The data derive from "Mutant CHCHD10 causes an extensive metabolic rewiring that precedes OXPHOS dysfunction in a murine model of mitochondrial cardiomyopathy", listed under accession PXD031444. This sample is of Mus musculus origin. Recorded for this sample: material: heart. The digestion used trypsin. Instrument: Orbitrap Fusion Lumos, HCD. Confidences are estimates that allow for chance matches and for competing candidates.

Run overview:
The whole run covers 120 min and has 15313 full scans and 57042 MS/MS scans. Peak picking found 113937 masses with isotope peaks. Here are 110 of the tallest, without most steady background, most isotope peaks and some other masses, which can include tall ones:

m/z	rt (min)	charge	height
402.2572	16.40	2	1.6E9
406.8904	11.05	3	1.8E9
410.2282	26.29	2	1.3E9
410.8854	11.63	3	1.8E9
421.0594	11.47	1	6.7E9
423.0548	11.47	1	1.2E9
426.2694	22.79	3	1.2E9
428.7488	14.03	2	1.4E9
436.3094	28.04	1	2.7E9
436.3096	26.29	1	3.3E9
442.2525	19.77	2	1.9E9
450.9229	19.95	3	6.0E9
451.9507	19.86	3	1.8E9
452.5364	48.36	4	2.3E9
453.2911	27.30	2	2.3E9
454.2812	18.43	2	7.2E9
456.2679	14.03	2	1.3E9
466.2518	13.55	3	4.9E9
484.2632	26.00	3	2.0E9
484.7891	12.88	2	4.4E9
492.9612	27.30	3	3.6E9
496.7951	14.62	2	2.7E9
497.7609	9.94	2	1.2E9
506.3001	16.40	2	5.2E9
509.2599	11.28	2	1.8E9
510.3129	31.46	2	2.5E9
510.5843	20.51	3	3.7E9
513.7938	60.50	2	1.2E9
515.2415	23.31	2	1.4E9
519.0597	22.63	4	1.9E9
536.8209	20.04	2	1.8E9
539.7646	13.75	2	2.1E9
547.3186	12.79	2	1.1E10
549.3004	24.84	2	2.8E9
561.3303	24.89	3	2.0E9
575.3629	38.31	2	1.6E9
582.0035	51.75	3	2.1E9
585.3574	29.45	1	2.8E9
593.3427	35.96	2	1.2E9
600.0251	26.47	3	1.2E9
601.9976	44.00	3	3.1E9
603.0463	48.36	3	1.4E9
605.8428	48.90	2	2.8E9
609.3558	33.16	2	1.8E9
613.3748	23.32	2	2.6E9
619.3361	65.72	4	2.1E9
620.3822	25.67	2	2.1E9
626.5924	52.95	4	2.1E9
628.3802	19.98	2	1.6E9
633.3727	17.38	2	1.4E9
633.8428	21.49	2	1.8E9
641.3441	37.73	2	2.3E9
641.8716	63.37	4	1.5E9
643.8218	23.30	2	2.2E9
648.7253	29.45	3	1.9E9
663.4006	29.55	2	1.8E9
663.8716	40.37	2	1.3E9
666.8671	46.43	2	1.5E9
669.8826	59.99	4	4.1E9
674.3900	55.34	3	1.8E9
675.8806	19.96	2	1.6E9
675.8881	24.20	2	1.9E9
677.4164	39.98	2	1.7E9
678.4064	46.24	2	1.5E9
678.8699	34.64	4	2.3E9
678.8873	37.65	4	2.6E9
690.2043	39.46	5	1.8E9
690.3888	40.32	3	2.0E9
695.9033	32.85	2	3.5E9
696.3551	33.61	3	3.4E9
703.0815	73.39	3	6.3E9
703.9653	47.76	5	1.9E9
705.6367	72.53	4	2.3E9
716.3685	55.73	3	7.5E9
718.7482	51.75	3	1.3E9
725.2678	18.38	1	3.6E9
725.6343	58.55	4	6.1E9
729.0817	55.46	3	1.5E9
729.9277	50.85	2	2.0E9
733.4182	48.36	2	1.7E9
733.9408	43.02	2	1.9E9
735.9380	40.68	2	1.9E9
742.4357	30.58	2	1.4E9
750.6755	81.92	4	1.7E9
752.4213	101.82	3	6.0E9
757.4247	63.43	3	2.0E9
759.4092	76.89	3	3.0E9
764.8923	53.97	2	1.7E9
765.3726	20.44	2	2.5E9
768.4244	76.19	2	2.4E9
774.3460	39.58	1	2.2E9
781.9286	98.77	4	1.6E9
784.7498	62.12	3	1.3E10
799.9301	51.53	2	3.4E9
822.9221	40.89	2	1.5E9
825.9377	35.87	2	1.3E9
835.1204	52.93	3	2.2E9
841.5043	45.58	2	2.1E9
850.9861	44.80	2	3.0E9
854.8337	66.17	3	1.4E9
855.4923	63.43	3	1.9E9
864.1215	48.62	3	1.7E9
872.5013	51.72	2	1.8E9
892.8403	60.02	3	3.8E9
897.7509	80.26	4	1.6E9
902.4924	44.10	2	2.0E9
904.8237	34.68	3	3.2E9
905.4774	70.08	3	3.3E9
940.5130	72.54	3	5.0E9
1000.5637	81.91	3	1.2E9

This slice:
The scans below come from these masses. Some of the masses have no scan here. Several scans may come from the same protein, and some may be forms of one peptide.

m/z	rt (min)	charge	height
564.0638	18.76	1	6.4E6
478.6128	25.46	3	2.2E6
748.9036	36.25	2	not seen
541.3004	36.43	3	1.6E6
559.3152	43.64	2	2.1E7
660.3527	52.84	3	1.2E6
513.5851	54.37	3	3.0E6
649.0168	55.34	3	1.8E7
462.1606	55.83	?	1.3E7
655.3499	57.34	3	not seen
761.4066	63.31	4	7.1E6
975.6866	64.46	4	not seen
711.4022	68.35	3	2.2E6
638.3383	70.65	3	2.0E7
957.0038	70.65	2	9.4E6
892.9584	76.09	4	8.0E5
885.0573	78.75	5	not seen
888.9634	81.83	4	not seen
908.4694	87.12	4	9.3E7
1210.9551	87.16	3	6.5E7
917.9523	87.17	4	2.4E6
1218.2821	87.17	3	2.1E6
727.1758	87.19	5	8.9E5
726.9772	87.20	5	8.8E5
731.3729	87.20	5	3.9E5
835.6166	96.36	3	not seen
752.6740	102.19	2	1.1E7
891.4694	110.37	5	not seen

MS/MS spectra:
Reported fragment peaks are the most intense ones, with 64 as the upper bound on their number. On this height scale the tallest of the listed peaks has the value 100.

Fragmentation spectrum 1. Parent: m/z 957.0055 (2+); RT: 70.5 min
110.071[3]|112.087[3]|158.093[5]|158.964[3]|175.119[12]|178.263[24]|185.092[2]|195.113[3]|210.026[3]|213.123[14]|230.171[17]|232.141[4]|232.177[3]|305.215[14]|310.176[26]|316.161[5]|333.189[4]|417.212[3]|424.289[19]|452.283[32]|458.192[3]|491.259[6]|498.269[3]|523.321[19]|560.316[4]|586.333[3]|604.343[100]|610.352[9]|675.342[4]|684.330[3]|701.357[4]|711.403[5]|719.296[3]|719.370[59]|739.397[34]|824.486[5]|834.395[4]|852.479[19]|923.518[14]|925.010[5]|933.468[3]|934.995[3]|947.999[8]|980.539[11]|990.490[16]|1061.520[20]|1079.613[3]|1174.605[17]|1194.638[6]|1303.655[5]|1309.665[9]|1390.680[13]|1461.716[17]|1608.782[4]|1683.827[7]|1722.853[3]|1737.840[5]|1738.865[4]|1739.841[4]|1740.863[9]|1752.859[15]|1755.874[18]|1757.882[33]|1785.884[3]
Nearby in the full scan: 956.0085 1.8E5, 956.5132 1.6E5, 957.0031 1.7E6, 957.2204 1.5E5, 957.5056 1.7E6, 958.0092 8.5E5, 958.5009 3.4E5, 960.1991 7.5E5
Best candidate: [TMTpro]-FASEIAGVDDLGTTGR [0.99]
Identified fragments:
112.087 → imm(R-NH3)
158.093 → y1-NH3
175.119 → y1
232.141 → y2
305.215 → tag ion
316.161 → y3-NH3
333.189 → y3
417.212 → y4-NH3
424.289 → a1
452.283 → b1
491.259 → y5
523.321 → b2
586.333 → y6-H2O
604.343 → y6
610.352 → b3
701.357 → y7-H2O
711.403 → a4
719.370 → y7
739.397 → b4
824.486 → a5
834.395 → y8
852.479 → b5
923.518 → b6
933.468 → y9
947.999 → parent-H2O++
980.539 → b7
990.490 → y10
1061.520 → y11
1079.613 → b8
1174.605 → y12
1194.638 → b9
1303.655 → y13
1309.665 → b10
1390.680 → y14
1461.716 → y15

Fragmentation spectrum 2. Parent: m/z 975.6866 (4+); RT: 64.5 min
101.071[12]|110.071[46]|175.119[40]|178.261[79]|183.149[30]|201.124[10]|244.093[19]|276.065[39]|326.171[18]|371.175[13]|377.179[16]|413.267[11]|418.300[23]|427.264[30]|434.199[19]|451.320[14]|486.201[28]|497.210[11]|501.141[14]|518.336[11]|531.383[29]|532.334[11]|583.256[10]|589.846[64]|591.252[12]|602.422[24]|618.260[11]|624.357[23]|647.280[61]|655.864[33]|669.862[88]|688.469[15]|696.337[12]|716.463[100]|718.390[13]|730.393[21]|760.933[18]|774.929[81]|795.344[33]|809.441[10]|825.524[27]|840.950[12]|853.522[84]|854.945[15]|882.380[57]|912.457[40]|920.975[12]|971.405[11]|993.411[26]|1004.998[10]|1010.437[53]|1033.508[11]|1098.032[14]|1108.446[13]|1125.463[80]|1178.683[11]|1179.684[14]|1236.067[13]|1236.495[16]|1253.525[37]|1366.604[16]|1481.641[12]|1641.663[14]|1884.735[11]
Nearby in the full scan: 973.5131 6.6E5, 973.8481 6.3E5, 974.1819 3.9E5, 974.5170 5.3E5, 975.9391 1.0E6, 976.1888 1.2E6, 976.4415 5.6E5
Best candidate: [TMTpro]-LLANHPLDC[Carbamidomethyl]PIC[Carbamidomethyl]DQGGEC[Carbamidomethyl]DLQDQSM[Oxidation]MFGSDR [0.55]; alternatively [TMTpro]-LLANHPLDC[Carbamidomethyl]PIC[Carbamidomethyl]DQGGEC[Carbamidomethyl]DLQDQSMM[Oxidation]FGSDR [0.45]
The doubt is over which residue is modified.
Identified fragments for the leading candidate:
101.071 → imm(Q)
110.071 → imm(H)
175.119 → y1
244.093 → internal DQ
276.065 → internal DC[Carbamidomethyl]
326.171 → internal PLD
371.175 → internal C[Carbamidomethyl]PI
377.179 → y3
418.300 → b1
427.264 → b5++
434.199 → y4
486.201 → internal PLDC[Carbamidomethyl]
531.383 → b2
532.334 → b7++
583.256 → internal PLDC[Carbamidomethyl]P
589.846 → b8++
602.422 → b3
669.862 → b9++
688.469 → a4
696.337 → internal PLDC[Carbamidomethyl]PI
716.463 → b4
718.390 → b10++
774.929 → b11++
795.344 → y7-CH4SO
825.524 → a5
853.522 → b5
854.945 → b12++
882.380 → y8-CH4SO
912.457 → b13++
1004.998 → b15++
1010.437 → y9-CH4SO
1033.508 → b16++
1098.032 → b17++
1125.463 → y10-CH4SO
1178.683 → b8
1179.684 → b8 M+1
1253.525 → y11-CH4SO
1366.604 → y12-CH4SO
1481.641 → y13-CH4SO
1641.663 → y14-CH4SO

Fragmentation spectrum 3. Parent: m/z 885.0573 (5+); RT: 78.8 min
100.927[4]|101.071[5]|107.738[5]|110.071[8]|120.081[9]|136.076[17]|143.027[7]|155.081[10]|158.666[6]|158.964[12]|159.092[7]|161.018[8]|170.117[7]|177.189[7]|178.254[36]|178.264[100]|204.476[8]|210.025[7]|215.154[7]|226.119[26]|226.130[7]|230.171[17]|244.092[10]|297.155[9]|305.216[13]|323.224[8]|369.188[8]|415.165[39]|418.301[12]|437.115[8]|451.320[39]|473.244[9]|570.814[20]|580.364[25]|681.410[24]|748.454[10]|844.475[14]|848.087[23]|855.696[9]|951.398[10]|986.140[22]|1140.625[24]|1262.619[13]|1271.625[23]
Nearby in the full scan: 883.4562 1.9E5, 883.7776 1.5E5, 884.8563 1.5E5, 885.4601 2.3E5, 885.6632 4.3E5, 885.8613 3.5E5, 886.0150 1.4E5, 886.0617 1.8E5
Best candidate: QDLPK[TMTpro]DC[Carbamidomethyl]FIVYQGHHGDVGAPMADVILPGAAYTEK[TMTpro] [0.60]; alternatively anything else [0.40]
Identified fragments:
101.071 → a1
110.071 → imm(H)
120.081 → imm(F)
136.076 → imm(Y)
226.119 → internal GAP
244.092 → b2
297.155 → internal PGAA
305.216 → tag ion
415.165 → internal PMAD
451.320 → y1
570.814 → y8++
580.364 → y2
681.410 → y3
844.475 → y4
848.087 → b20+++
986.140 → b24+++
1140.625 → y8
1262.619 → b20-H2O++
1271.625 → b20++

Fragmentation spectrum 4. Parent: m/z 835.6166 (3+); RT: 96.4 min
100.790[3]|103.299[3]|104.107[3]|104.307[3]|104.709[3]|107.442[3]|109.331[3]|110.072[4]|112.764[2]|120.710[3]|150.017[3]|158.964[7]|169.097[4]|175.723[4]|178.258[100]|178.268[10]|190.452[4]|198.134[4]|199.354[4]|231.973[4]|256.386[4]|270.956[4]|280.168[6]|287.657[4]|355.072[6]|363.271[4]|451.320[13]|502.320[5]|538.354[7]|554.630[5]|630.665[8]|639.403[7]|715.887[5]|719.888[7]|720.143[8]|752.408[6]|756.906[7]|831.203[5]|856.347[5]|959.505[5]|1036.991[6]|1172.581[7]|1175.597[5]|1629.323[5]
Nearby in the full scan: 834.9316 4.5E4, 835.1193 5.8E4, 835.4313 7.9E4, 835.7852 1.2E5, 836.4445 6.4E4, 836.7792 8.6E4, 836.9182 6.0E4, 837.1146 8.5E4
Best candidate: no reliable match

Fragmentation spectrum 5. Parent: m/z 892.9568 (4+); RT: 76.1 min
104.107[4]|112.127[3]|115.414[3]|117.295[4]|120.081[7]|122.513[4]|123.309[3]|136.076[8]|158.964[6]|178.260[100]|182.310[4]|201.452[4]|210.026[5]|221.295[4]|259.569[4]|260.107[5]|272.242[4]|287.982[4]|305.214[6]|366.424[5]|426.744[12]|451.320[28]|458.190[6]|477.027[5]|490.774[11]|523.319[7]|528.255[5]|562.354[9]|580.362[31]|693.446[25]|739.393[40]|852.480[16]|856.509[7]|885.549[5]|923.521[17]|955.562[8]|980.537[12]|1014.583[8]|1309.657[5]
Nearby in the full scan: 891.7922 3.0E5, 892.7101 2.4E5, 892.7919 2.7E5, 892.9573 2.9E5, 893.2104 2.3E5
Against scan 1, this peptide measures about 1655.80 Da heavier. The peaks in common include that scan's b2, b4, b5, b6, b7 and b10.
Best candidate: [TMTpro]-FASEIAGVDDLGTTGRGNDM[Oxidation]QVGTYIEK[TMTpro] [0.90]
Identified fragments:
120.081 → imm(F)
136.076 → imm(Y)
305.214 → tag ion
451.320 → y1
523.319 → b2
562.354 → y2-H2O
580.362 → y2
693.446 → y3
739.393 → b4
852.480 → b5
856.509 → y4
923.521 → b6
980.537 → b7
1014.583 → y6
1309.657 → b10

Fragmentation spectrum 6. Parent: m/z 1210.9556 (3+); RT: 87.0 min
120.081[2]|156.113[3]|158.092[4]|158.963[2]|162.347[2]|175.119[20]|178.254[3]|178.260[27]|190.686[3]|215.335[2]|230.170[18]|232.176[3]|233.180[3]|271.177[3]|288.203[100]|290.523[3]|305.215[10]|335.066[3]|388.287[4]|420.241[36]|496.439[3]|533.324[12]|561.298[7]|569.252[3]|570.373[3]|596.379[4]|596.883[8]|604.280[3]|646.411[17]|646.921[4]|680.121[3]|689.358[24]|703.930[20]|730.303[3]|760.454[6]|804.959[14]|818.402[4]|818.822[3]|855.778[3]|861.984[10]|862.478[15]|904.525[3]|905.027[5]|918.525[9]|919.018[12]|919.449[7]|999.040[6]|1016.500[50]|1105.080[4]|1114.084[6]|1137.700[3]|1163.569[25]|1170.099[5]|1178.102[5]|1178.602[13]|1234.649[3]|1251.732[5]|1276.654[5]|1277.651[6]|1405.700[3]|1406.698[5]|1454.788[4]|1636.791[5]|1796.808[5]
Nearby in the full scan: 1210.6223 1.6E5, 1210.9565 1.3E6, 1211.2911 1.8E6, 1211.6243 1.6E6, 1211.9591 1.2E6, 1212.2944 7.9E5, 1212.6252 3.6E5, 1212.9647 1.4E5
Best candidate: [TMTpro]-DLLNK[TMTpro]VDSDNLC[Carbamidomethyl]TEEIFPTEGAGTDLR [0.99]
Identified fragments:
120.081 → imm(F)
158.092 → y1-NH3
175.119 → y1
271.177 → y2-NH3
288.203 → y2
305.215 → tag ion
420.241 → b1
533.324 → b2
561.298 → y5
596.883 → b5++
646.411 → b3
689.358 → y7
703.930 → b7++
760.454 → b4
804.959 → b9++
818.402 → y8
861.984 → b10++
862.478 → b10++ M+1
918.525 → b11++
919.449 → y9
1016.500 → y10
1105.080 → b14-NH3++
1163.569 → y11
1178.102 → b15++
1178.602 → b15++ M+1
1234.649 → b16++
1276.654 → y12
1277.651 → y12 M+1
1405.700 → y13
1406.698 → y13 M+1

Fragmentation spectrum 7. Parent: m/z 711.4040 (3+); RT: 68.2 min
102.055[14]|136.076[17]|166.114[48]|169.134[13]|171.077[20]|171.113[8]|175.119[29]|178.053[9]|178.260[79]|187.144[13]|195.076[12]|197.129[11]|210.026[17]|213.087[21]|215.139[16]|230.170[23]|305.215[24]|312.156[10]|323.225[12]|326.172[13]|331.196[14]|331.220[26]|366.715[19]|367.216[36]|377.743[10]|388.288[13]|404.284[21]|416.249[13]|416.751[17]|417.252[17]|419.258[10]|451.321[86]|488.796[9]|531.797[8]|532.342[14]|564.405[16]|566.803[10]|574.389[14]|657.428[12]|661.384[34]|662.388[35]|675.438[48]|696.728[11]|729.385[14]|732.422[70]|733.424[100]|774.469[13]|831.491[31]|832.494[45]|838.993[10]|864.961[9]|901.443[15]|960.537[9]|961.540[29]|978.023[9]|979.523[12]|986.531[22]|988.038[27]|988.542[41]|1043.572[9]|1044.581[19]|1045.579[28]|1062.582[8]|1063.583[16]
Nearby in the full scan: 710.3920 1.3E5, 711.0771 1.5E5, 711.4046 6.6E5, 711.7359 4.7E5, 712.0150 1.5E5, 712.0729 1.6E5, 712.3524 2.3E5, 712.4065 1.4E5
Best candidate: [TMTpro]-VLGTPVETIELTEDRR [0.90]
Identified fragments:
102.055 → imm(E)
166.114 → y2++
175.119 → y1
305.215 → tag ion
331.220 → y2
404.284 → b1
566.803 → y9++
574.389 → b3
657.428 → b4-H2O
675.438 → b4
729.385 → y12++
864.961 → y15++
901.443 → y7-NH3

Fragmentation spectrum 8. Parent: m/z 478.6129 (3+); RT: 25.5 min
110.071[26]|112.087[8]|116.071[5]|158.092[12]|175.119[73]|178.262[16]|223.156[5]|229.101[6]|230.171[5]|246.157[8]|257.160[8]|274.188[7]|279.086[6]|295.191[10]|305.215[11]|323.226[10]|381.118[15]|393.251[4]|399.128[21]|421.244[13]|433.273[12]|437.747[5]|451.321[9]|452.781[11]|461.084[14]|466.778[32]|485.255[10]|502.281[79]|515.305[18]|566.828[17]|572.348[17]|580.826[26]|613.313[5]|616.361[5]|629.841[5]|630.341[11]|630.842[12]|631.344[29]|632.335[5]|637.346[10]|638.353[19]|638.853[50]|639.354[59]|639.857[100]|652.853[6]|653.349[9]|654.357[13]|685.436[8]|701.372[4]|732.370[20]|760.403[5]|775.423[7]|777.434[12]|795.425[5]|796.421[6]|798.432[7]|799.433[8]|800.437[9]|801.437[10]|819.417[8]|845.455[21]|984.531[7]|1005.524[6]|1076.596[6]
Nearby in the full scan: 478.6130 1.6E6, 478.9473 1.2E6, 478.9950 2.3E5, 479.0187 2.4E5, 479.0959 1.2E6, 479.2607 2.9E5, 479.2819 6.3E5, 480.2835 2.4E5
Best candidate: [TMTpro]-QRLTEPMVR [0.99]
Identified fragments:
112.087 → imm(R-NH3)
158.092 → y1-NH3
175.119 → y1
257.160 → y2-NH3
274.188 → y2
295.191 → b2++
305.215 → tag ion
393.251 → b4-H2O++
433.273 → b1
466.778 → b5++
485.255 → y4-NH3
502.281 → y4
515.305 → b6++
572.348 → b2-NH3
580.826 → b7++
613.313 → y5-H2O
685.436 → b3-NH3
732.370 → y6
845.455 → y7
984.531 → y8-NH3

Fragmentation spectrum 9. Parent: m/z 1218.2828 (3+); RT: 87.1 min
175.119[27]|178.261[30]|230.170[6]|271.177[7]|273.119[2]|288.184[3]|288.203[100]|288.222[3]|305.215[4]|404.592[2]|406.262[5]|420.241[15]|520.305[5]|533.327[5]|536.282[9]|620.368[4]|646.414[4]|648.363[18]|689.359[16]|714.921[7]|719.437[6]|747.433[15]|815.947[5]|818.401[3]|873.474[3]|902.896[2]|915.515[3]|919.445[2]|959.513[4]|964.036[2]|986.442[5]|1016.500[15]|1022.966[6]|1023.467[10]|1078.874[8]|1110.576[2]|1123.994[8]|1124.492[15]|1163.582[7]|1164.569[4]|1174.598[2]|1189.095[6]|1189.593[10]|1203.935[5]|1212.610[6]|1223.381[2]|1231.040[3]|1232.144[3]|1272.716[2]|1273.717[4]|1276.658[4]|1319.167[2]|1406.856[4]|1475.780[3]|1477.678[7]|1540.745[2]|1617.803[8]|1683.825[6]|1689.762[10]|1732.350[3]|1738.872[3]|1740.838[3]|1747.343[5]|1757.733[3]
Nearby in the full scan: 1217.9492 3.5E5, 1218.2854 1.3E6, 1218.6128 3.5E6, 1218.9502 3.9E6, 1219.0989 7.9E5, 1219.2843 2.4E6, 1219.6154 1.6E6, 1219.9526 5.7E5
Compared with scan 6, this peptide measures about 21.98 Da heavier. Recurring here: scan 6's y1, y2, y7, y8, y9, y10, y11 and y12. Shifted by that mass, divided by the ion's charge: scan 6's b9++ to 815.947, b15++ to 1189.095.
Best candidate: [TMTpro]-DLLNK[TMTpro]VDSDNLC[Carbamidomethyl]TEEIFPTEGAGTDLR and a sodium ion in place of a proton (+21.982 Da), position not fixed by the fragments [0.90]
Identified fragments:
175.119 → y1
271.177 → y2-NH3
288.203 → y2
305.215 → tag ion
420.241 → b1
533.327 → b2
646.414 → b3
689.359 → y7
747.433 → b8++
815.947 → b9++
818.401 → y8
919.445 → y9
1016.500 → y10
1123.994 → y20++
1124.492 → y20++ M+1
1163.582 → y11
1189.095 → b15++
1189.593 → b15++ M+1
1212.610 → parent-NH3+++
1231.040 → y22++
1276.658 → y12
1319.167 → b17++
1406.856 → b7

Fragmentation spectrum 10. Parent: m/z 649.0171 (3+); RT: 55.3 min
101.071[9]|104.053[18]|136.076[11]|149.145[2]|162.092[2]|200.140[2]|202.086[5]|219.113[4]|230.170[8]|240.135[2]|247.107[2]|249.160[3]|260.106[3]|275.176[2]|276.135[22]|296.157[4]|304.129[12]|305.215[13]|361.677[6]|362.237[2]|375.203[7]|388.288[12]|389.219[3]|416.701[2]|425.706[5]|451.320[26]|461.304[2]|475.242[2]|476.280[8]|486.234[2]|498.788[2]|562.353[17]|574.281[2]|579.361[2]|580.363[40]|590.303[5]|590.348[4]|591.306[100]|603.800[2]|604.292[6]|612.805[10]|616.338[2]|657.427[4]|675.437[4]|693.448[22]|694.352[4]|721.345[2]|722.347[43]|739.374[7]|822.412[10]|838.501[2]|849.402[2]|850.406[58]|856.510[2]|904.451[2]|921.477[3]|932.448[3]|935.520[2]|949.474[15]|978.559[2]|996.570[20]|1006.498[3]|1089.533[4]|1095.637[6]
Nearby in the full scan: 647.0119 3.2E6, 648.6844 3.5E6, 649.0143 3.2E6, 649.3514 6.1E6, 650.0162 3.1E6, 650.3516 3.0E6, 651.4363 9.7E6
Against scan 5, this peptide measures about 1623.77 Da lighter. Shared peaks include that scan's y1, y2, y3 and y4.
Best candidate: [TMTpro]-GNDMQVGT[Dehydrated]YIEK[TMTpro] [0.90]
Identified fragments:
101.071 → imm(Q)
104.053 → imm(M)
136.076 → imm(Y)
219.113 → internal T[Dehydrated]Y-CO
240.135 → internal VGT[Dehydrated]
247.107 → internal T[Dehydrated]Y
260.106 → internal MQ
304.129 → internal GT[Dehydrated]Y
305.215 → tag ion
362.237 → b1
451.320 → y1
476.280 → b2
498.788 → y6++
562.353 → y2-H2O
574.281 → b3-NH3
580.363 → y2
591.306 → b3
675.437 → y3-H2O
693.448 → y3
694.352 → a4
722.347 → b4
822.412 → a5
838.501 → y4-H2O
850.406 → b5
856.510 → y4
921.477 → a6
932.448 → b6-NH3
949.474 → b6
978.559 → y6-H2O
996.570 → y6
1006.498 → b7
1089.533 → b8
1095.637 → y7

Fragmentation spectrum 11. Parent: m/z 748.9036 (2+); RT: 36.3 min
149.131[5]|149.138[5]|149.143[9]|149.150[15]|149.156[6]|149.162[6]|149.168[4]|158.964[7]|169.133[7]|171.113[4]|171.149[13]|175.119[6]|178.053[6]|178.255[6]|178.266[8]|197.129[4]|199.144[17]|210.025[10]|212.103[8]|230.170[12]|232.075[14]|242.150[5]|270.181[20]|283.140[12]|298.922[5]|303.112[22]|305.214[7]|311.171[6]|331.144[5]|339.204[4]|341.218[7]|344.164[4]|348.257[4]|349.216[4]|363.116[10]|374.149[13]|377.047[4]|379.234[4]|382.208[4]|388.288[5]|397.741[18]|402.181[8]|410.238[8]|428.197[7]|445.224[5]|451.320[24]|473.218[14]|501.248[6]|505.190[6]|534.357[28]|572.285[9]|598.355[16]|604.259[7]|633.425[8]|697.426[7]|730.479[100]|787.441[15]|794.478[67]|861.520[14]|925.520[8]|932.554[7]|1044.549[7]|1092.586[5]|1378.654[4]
Best candidate: VVAAC[Carbamidomethyl]AMPVM[Oxidation]K[TMTpro] [0.99]
Identified fragments:
171.149 → a2
199.144 → b2
242.150 → internal VAA
270.181 → b3
303.112 → internal AAC[Carbamidomethyl]
305.214 → tag ion
341.218 → b4
344.164 → internal PVM[Oxidation]
363.116 → internal C[Carbamidomethyl]AM
374.149 → internal AAC[Carbamidomethyl]A
402.181 → internal VAAC[Carbamidomethyl]
451.320 → y1
501.248 → b5
534.357 → y2-CH4SO
572.285 → b6
598.355 → y2
633.425 → y3-CH4SO
697.426 → y3
730.479 → y4-CH4SO
794.478 → y4
861.520 → y5-CH4SO
925.520 → y5
932.554 → y6-CH4SO
1092.586 → y7-CH4SO

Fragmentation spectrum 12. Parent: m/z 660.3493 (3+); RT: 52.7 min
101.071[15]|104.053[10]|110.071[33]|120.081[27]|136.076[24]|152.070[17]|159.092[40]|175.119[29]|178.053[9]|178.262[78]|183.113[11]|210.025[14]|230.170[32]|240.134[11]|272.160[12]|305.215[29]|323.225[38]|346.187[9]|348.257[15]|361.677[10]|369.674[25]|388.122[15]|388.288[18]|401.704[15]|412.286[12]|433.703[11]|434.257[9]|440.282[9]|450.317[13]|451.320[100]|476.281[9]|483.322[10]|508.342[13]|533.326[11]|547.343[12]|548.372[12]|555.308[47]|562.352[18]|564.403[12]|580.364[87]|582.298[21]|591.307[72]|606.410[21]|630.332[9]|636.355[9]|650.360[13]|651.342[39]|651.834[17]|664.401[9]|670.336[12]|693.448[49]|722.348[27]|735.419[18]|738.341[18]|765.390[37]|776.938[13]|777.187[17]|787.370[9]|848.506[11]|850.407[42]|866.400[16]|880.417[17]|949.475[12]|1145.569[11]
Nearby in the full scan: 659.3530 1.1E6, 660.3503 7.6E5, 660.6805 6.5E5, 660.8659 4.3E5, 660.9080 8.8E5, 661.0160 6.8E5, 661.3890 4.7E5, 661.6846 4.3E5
Against scan 5, this peptide measures about 1589.77 Da lighter. The peaks in common include that scan's y1, y2 and y3.
Best candidate: [TMTpro]-GNDM[Oxidation]QVGTYIEK[TMTpro] [0.90]
Identified fragments:
101.071 → imm(Q)
104.053 → imm(M)
136.076 → imm(Y)
305.215 → tag ion
451.320 → y1
476.281 → b2
562.352 → y2-H2O
580.364 → y2
591.307 → b3
693.448 → y3
738.341 → b4
866.400 → b5

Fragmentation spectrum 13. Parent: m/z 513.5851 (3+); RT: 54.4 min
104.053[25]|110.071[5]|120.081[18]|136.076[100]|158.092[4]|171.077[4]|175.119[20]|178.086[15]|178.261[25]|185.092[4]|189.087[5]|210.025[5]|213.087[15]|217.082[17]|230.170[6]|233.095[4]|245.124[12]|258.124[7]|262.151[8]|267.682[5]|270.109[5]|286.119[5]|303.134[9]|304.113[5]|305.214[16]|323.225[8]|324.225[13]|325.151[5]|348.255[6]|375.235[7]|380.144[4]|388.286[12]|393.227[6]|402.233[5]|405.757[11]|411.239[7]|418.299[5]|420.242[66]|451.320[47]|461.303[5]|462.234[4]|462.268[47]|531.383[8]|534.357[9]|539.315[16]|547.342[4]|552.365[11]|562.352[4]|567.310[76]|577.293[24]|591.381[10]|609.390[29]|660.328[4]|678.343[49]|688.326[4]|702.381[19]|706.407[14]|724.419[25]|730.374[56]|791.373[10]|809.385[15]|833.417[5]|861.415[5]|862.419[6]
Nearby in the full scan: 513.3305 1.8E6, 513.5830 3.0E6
Best candidate: [TMTpro]-DFYMTDSISR [0.90]
Identified fragments:
104.053 → imm(M)
120.081 → imm(F)
136.076 → imm(Y)
158.092 → y1-NH3
175.119 → y1
189.087 → internal TD-CO
217.082 → internal TD
233.095 → internal MT
245.124 → y2-NH3
262.151 → y2
304.113 → internal TDS
305.214 → tag ion
375.235 → y3
420.242 → b1
462.268 → y4
539.315 → a2
567.310 → b2
577.293 → y5
660.328 → y6-H2O
678.343 → y6
702.381 → a3
730.374 → b3
791.373 → y7-H2O
809.385 → y7
833.417 → a4
861.415 → b4

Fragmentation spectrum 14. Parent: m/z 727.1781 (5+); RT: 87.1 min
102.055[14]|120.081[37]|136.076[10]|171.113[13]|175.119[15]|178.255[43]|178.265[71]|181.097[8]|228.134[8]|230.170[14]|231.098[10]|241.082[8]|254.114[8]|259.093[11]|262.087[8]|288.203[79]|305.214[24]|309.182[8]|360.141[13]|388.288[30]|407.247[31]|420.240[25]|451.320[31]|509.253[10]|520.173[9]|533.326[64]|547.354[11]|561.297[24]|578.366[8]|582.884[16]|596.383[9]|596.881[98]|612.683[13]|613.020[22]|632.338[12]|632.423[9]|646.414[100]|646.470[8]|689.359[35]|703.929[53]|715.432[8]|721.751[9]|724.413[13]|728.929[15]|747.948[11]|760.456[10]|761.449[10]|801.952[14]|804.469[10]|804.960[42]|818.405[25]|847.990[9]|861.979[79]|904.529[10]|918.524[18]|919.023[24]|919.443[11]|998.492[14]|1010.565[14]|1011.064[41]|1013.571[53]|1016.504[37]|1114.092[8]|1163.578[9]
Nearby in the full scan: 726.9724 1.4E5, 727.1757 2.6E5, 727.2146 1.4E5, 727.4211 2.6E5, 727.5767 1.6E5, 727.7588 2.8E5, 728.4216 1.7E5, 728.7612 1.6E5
Best candidate: [TMTpro]-DLLNK[TMTpro]VDSDNLC[Carbamidomethyl]TEEIFPTEGAGTDLR at M+1 [0.99]
Identified fragments:
102.055 → imm(E)
120.081 → imm(F)
175.119 → y1
228.134 → internal LN
231.098 → internal TE
241.082 → internal EE-H2O
259.093 → internal EE
262.087 → internal C[Carbamidomethyl]T
288.203 → y2
305.214 → tag ion
360.141 → internal TEE
420.240 → b1
520.173 → internal C[Carbamidomethyl]TEE
533.326 → b2
547.354 → internal NK[TMTpro]
561.297 → y5
596.881 → b5++
632.338 → y6
646.414 → b3
689.359 → y7
703.929 → b7++
760.456 → b4
761.449 → internal NK[TMTpro]VD
804.960 → b9++
818.405 → y8
861.979 → b10++
918.524 → b11++
919.023 → b11++ M+1
919.443 → y9
998.492 → y10-H2O
1016.504 → y10
1163.578 → y11

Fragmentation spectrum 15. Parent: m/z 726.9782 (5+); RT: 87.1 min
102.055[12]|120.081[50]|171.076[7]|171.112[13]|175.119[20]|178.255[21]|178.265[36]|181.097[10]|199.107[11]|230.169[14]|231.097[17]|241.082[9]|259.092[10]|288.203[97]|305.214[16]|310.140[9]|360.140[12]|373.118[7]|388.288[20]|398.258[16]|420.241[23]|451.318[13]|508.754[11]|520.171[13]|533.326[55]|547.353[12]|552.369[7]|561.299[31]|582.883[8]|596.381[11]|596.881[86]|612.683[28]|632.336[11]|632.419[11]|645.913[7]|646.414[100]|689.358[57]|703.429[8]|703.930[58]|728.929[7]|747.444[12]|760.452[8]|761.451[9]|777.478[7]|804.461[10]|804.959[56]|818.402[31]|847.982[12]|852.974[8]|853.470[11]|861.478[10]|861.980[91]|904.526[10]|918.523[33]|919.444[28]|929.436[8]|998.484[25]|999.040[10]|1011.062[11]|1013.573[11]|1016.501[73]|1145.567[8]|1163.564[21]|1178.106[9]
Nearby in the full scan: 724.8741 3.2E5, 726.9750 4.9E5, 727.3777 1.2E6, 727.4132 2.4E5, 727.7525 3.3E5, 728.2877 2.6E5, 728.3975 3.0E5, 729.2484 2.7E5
The same neutral mass as scan 6, in a different charge state and at about the same time. Shared peaks include that scan's y1, y2, y5, y7, y8, y9, y10 and y11.
Best candidate: [TMTpro]-DLLNK[TMTpro]VDSDNLC[Carbamidomethyl]TEEIFPTEGAGTDLR [0.99]
Identified fragments:
102.055 → imm(E)
120.081 → imm(F)
171.112 → internal PT-CO
175.119 → y1
181.097 → internal PT-H2O
199.107 → internal PT
231.097 → internal TE
241.082 → internal EE-H2O
259.092 → internal EE
288.203 → y2
305.214 → tag ion
360.140 → internal TEE
420.241 → b1
508.754 → y10++
520.171 → internal C[Carbamidomethyl]TEE
533.326 → b2
547.353 → internal NK[TMTpro]
561.299 → y5
596.881 → b5++
632.336 → y6
646.414 → b3
689.358 → y7
703.930 → b7++
747.444 → b8++
760.452 → b4
761.451 → internal NK[TMTpro]VD
804.959 → b9++
818.402 → y8
852.974 → b10-H2O++
853.470 → b10-NH3++
861.980 → b10++
918.523 → b11++
919.444 → y9
998.484 → y10-H2O
1016.501 → y10
1145.567 → y11-H2O
1163.564 → y11
1178.106 → b15++

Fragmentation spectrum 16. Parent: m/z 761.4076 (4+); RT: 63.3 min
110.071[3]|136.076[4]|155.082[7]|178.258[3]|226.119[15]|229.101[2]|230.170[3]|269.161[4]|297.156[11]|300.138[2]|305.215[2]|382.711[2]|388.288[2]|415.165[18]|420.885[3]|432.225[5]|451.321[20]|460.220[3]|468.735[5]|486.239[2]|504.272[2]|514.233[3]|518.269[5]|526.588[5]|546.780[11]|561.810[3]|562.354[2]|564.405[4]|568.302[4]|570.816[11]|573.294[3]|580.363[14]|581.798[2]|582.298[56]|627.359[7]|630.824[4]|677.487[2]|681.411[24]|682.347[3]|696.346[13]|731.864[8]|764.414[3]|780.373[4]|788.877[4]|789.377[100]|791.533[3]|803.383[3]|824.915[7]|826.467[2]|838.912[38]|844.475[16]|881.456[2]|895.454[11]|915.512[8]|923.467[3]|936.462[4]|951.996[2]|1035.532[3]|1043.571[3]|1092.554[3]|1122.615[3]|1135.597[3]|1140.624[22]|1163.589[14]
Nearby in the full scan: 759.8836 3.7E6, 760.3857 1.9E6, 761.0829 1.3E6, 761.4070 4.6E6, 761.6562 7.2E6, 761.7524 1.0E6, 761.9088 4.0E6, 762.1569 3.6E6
Best candidate: [TMTpro]-QGHHGDVGAPMADVILPGAAYTEK[TMTpro] [0.99]
Identified fragments:
110.071 → imm(H)
136.076 → imm(Y)
155.082 → internal PG
226.119 → internal GAP
229.101 → internal PM
297.156 → internal PGAA
300.138 → internal APM
305.215 → tag ion
382.711 → b4++
415.165 → internal PMAD
420.885 → b10+++
451.321 → y1
460.220 → b6-NH3++
468.735 → b6++
514.233 → internal PMADV
518.269 → b7++
526.588 → b13+++
546.780 → b8++
561.810 → y8-H2O++
562.354 → y2-H2O
570.816 → y8++
573.294 → b9-H2O++
580.363 → y2
582.298 → b9++
627.359 → b3
630.824 → b10++
681.411 → y3
696.346 → b11++
731.864 → b12++
764.414 → b4
780.373 → b13-H2O++
789.377 → b13++
826.467 → y13++
838.912 → b14++
844.475 → y4
895.454 → b15++
915.512 → y5
936.462 → b6
951.996 → b16++
1035.532 → b7
1043.571 → y7
1092.554 → b8
1122.615 → y8-H2O
1135.597 → a9
1140.624 → y8
1163.589 → b9

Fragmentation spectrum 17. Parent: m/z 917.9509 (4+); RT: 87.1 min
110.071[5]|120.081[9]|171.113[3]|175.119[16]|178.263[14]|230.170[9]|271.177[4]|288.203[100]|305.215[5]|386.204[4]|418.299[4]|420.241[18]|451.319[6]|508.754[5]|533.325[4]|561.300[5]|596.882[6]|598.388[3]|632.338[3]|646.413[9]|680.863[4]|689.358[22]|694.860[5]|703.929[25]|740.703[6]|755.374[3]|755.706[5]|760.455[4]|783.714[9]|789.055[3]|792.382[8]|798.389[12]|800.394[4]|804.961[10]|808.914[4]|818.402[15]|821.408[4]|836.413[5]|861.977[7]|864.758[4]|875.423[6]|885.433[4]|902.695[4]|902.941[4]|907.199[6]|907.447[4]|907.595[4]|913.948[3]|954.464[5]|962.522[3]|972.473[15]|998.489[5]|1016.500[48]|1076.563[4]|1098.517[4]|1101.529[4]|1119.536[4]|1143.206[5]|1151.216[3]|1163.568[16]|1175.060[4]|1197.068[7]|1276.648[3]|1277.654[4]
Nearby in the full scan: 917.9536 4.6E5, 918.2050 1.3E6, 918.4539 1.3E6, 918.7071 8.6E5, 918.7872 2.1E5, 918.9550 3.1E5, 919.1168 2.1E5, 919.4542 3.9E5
Best candidate: no confident match

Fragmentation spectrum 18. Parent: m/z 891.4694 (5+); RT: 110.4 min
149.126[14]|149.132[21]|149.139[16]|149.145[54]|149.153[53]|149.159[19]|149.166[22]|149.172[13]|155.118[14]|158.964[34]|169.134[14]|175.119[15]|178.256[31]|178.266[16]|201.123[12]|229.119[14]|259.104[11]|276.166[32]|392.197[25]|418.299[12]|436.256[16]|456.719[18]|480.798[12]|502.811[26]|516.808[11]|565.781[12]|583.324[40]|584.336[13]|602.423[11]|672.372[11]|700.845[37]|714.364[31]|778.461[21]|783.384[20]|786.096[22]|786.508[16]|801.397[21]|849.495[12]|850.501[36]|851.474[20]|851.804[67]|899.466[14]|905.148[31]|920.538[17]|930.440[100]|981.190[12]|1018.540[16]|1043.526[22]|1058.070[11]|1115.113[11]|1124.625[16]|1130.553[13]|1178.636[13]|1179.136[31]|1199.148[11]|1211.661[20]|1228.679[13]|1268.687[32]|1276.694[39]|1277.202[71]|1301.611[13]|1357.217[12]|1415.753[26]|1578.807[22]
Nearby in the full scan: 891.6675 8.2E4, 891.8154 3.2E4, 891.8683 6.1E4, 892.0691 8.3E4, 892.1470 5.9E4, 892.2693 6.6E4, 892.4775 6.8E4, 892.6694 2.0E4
Best candidate: [TMTpro]-MFMSELSGNVIDIC[Carbamidomethyl]PVGALTSK[TMTpro]PYAFTARPWETR [0.90]
Identified fragments:
175.119 → y1
259.104 → internal SGN
276.166 → y2
436.256 → b1
583.324 → b2
714.364 → b3
783.384 → b4-H2O
786.096 → y18+++
801.397 → b4
851.474 → y20+++
930.440 → b5
1018.540 → y24+++
1043.526 → b6
1058.070 → y15++
1130.553 → b7
1178.636 → y18++
1179.136 → y18++ M+1
1276.694 → y20++
1277.202 → y20++ M+1
1301.611 → b9

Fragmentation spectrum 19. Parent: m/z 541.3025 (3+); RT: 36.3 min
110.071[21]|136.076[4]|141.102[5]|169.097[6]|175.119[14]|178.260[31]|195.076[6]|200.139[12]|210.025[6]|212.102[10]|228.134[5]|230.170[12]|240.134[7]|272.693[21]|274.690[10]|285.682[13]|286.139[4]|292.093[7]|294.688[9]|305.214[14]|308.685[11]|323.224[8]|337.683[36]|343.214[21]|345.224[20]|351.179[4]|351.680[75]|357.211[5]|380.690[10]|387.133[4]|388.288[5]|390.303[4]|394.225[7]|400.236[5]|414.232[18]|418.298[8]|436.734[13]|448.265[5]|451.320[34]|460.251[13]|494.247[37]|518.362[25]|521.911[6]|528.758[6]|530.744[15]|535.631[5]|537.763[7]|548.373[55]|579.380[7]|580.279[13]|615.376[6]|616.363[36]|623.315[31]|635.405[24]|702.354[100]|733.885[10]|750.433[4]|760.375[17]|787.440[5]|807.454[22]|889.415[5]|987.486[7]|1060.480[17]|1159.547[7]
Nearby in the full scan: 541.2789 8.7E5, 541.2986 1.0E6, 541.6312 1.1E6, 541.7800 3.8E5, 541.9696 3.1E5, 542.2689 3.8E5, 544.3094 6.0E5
Best candidate: [TMTpro]-YD[Dehydrated]HLGDSPK[TMTpro] [0.85]; alternatively anything else [0.15]
Identified fragments:
110.071 → imm(H)
136.076 → imm(Y)
274.690 → y2++
286.139 → internal LGD
305.214 → tag ion
351.680 → b3++
436.734 → b5++
451.320 → y1
494.247 → b6++
528.758 → b7-H2O++
537.763 → b7++
548.373 → y2
635.405 → y3
702.354 → b3
750.433 → y4
807.454 → y5
987.486 → b6

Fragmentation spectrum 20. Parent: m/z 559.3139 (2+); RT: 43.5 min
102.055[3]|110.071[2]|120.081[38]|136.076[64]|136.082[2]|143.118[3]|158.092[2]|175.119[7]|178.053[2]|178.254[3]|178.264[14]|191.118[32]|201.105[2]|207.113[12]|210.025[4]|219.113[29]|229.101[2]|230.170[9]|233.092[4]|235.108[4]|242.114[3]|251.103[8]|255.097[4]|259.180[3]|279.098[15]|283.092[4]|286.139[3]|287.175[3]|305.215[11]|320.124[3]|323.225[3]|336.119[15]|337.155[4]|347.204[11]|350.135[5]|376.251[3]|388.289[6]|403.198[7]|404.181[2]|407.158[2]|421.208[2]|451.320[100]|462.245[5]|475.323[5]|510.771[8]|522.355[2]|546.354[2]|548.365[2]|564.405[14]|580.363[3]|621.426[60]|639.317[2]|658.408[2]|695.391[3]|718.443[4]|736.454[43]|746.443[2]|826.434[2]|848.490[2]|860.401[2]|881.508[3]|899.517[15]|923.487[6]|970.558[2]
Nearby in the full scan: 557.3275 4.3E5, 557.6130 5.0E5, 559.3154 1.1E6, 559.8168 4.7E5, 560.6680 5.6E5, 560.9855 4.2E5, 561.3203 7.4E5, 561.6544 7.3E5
Best candidate: FAYDGLK[TMTpro] [0.99]
Identified fragments:
120.081 → imm(F)
136.076 → imm(Y)
191.118 → a2
201.105 → b2-H2O
207.113 → internal AY-CO
219.113 → b2
235.108 → internal AY
251.103 → internal YD-CO
279.098 → internal YD
286.139 → internal DGL
305.215 → tag ion
336.119 → internal YDG
350.135 → internal AYD
407.158 → internal AYDG
451.320 → y1
564.405 → y2
621.426 → y3
718.443 → y4-H2O
736.454 → y4
881.508 → y5-H2O
899.517 → y5
970.558 → y6

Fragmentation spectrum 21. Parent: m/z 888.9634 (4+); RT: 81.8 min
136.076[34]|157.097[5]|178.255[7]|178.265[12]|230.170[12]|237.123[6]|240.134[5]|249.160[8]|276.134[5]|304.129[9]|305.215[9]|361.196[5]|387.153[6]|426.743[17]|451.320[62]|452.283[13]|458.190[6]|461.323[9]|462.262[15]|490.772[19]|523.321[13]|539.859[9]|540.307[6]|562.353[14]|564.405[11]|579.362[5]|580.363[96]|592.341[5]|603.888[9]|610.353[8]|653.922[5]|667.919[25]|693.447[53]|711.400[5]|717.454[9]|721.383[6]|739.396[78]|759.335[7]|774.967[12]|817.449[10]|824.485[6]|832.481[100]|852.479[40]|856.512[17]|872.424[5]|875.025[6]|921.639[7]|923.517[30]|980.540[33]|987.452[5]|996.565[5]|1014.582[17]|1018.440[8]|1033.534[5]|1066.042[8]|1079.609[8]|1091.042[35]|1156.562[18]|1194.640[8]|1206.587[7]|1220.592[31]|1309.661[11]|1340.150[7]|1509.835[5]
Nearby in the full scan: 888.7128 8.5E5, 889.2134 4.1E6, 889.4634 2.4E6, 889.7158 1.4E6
Compared with scan 5, this peptide measures about 15.97 Da lighter. Recurring here: scan 5's b6, b7, b10, y1, y2, y3, y4 and y6.
Best candidate: [TMTpro]-FASEIAGVDDLGTTGRGNDMQVGTYIEK[TMTpro] [0.99]
Identified fragments:
136.076 → imm(Y)
157.097 → internal GV
305.215 → tag ion
387.153 → internal GVDD
451.320 → y1
452.283 → b1
523.321 → b2
562.353 → y2-H2O
580.363 → y2
592.341 → b3-H2O
610.353 → b3
693.447 → y3
711.400 → a4
721.383 → b4-H2O
739.396 → b4
824.485 → a5
852.479 → b5
856.512 → y4
923.517 → b6
980.540 → b7
996.565 → y6-H2O
1014.582 → y6
1033.534 → b18++
1066.042 → y17++
1079.609 → b8
1091.042 → b19++
1156.562 → b20++
1194.640 → b9
1220.592 → b21++
1309.661 → b10
1340.150 → b24-H2O++

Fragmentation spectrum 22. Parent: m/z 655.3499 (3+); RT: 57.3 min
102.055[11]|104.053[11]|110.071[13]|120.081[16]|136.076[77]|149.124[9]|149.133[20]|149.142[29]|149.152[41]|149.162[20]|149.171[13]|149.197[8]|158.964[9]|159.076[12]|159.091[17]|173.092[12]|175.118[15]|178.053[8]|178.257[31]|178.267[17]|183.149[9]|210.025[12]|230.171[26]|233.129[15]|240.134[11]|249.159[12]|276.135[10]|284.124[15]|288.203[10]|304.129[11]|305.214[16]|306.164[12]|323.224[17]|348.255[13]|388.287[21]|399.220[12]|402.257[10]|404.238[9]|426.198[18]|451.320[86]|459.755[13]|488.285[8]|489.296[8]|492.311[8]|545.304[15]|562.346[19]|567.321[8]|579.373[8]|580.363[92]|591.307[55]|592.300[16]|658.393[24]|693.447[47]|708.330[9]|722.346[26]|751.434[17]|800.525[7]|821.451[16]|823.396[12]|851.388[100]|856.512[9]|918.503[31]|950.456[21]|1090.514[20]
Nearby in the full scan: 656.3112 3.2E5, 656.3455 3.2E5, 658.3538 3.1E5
Compared with scan 12, the neutral mass is about 15.00 Da lighter. Shared peaks include scan 12's b3, y1, y2 and y3. Moved by the same mass: that scan's b5 to 851.388.
Best candidate: [TMTpro]-GNDMQ[Deamidated]VGTYIEK[TMTpro] [0.99]
Identified fragments:
102.055 → imm(E)
104.053 → imm(M)
136.076 → imm(Y)
159.076 → internal GT
305.214 → tag ion
451.320 → y1
580.363 → y2
591.307 → b3
693.447 → y3
722.346 → b4
823.396 → a5
851.388 → b5
856.512 → y4
950.456 → b6
1090.514 → b8-H2O

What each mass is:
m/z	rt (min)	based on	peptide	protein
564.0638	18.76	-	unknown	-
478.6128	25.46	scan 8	[TMTpro]-QRLTEPMVR	Ndufs1
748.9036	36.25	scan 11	VVAAC[Carbamidomethyl]AMPVM[Oxidation]K[TMTpro]	Ndufs1
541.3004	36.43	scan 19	[TMTpro]-YD[Dehydrated]HLGDSPK[TMTpro]	Ndufs1
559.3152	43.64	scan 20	FAYDGLK[TMTpro]	Ndufs1
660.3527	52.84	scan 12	[TMTpro]-GNDM[Oxidation]QVGTYIEK[TMTpro]	Ndufs1
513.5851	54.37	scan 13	[TMTpro]-DFYMTDSISR	Ndufs1
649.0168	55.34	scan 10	[TMTpro]-GNDMQVGT[Dehydrated]YIEK[TMTpro]	Ndufs1
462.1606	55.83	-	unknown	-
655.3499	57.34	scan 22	[TMTpro]-GNDMQ[Deamidated]VGTYIEK[TMTpro]	Ndufs1
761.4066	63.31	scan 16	[TMTpro]-QGHHGDVGAPMADVILPGAAYTEK[TMTpro]	Ndufs1
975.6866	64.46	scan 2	[TMTpro]-LLANHPLDC[Carbamidomethyl]PIC[Carbamidomethyl]DQGGEC[Carbamidomethyl]DLQDQSM[Oxidation]MFGSDR (site uncertain)	Ndufs1
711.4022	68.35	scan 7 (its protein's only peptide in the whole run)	[TMTpro]-VLGTPVETIELTEDRR	Cad (rests on one peptide)
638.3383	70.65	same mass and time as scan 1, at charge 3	[TMTpro]-FASEIAGVDDLGTTGR	Ndufs1
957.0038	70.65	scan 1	[TMTpro]-FASEIAGVDDLGTTGR	Ndufs1
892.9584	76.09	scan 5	[TMTpro]-FASEIAGVDDLGTTGRGNDM[Oxidation]QVGTYIEK[TMTpro]	Ndufs1
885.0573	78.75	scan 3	QDLPK[TMTpro]DC[Carbamidomethyl]FIVYQGHHGDVGAPMADVILPGAAYTEK[TMTpro] (uncertain)	Ndufs1, if the peptide is right
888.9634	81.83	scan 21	[TMTpro]-FASEIAGVDDLGTTGRGNDMQVGTYIEK[TMTpro]	Ndufs1
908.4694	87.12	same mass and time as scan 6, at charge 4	[TMTpro]-DLLNK[TMTpro]VDSDNLC[Carbamidomethyl]TEEIFPTEGAGTDLR	Ndufs1
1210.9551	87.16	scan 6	[TMTpro]-DLLNK[TMTpro]VDSDNLC[Carbamidomethyl]TEEIFPTEGAGTDLR	Ndufs1
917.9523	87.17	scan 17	unknown	-
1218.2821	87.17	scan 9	[TMTpro]-DLLNK[TMTpro]VDSDNLC[Carbamidomethyl]TEEIFPTEGAGTDLR, carrying a sodium ion in place of a proton (+21.982 Da) at an undetermined site	Ndufs1
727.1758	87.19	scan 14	[TMTpro]-DLLNK[TMTpro]VDSDNLC[Carbamidomethyl]TEEIFPTEGAGTDLR at M+1	Ndufs1
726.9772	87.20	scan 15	[TMTpro]-DLLNK[TMTpro]VDSDNLC[Carbamidomethyl]TEEIFPTEGAGTDLR	Ndufs1
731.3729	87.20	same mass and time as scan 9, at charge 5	[TMTpro]-DLLNK[TMTpro]VDSDNLC[Carbamidomethyl]TEEIFPTEGAGTDLR, carrying a sodium ion in place of a proton (+21.982 Da) at an undetermined site	Ndufs1
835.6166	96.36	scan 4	unknown	-
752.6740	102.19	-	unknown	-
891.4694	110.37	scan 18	[TMTpro]-MFMSELSGNVIDIC[Carbamidomethyl]PVGALTSK[TMTpro]PYAFTARPWETR	Ndufs1

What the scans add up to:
- Scans 1, 2, 5, 6, 8, 9, 10, 11, 12, 13, 14, 15, 16, 18, 19, 20, 21 and 22: 12 peptides of NADH-ubiquinone oxidoreductase 75 kDa subunit, mitochondrial (Ndufs1, Q91VD9). These scans cover residues 88-98, 120-150, 185-246, 292-298, 300-308, 356-382, 442-450, 569-592 and 693-702 of its 727 residues. Scan 3 may belong here too.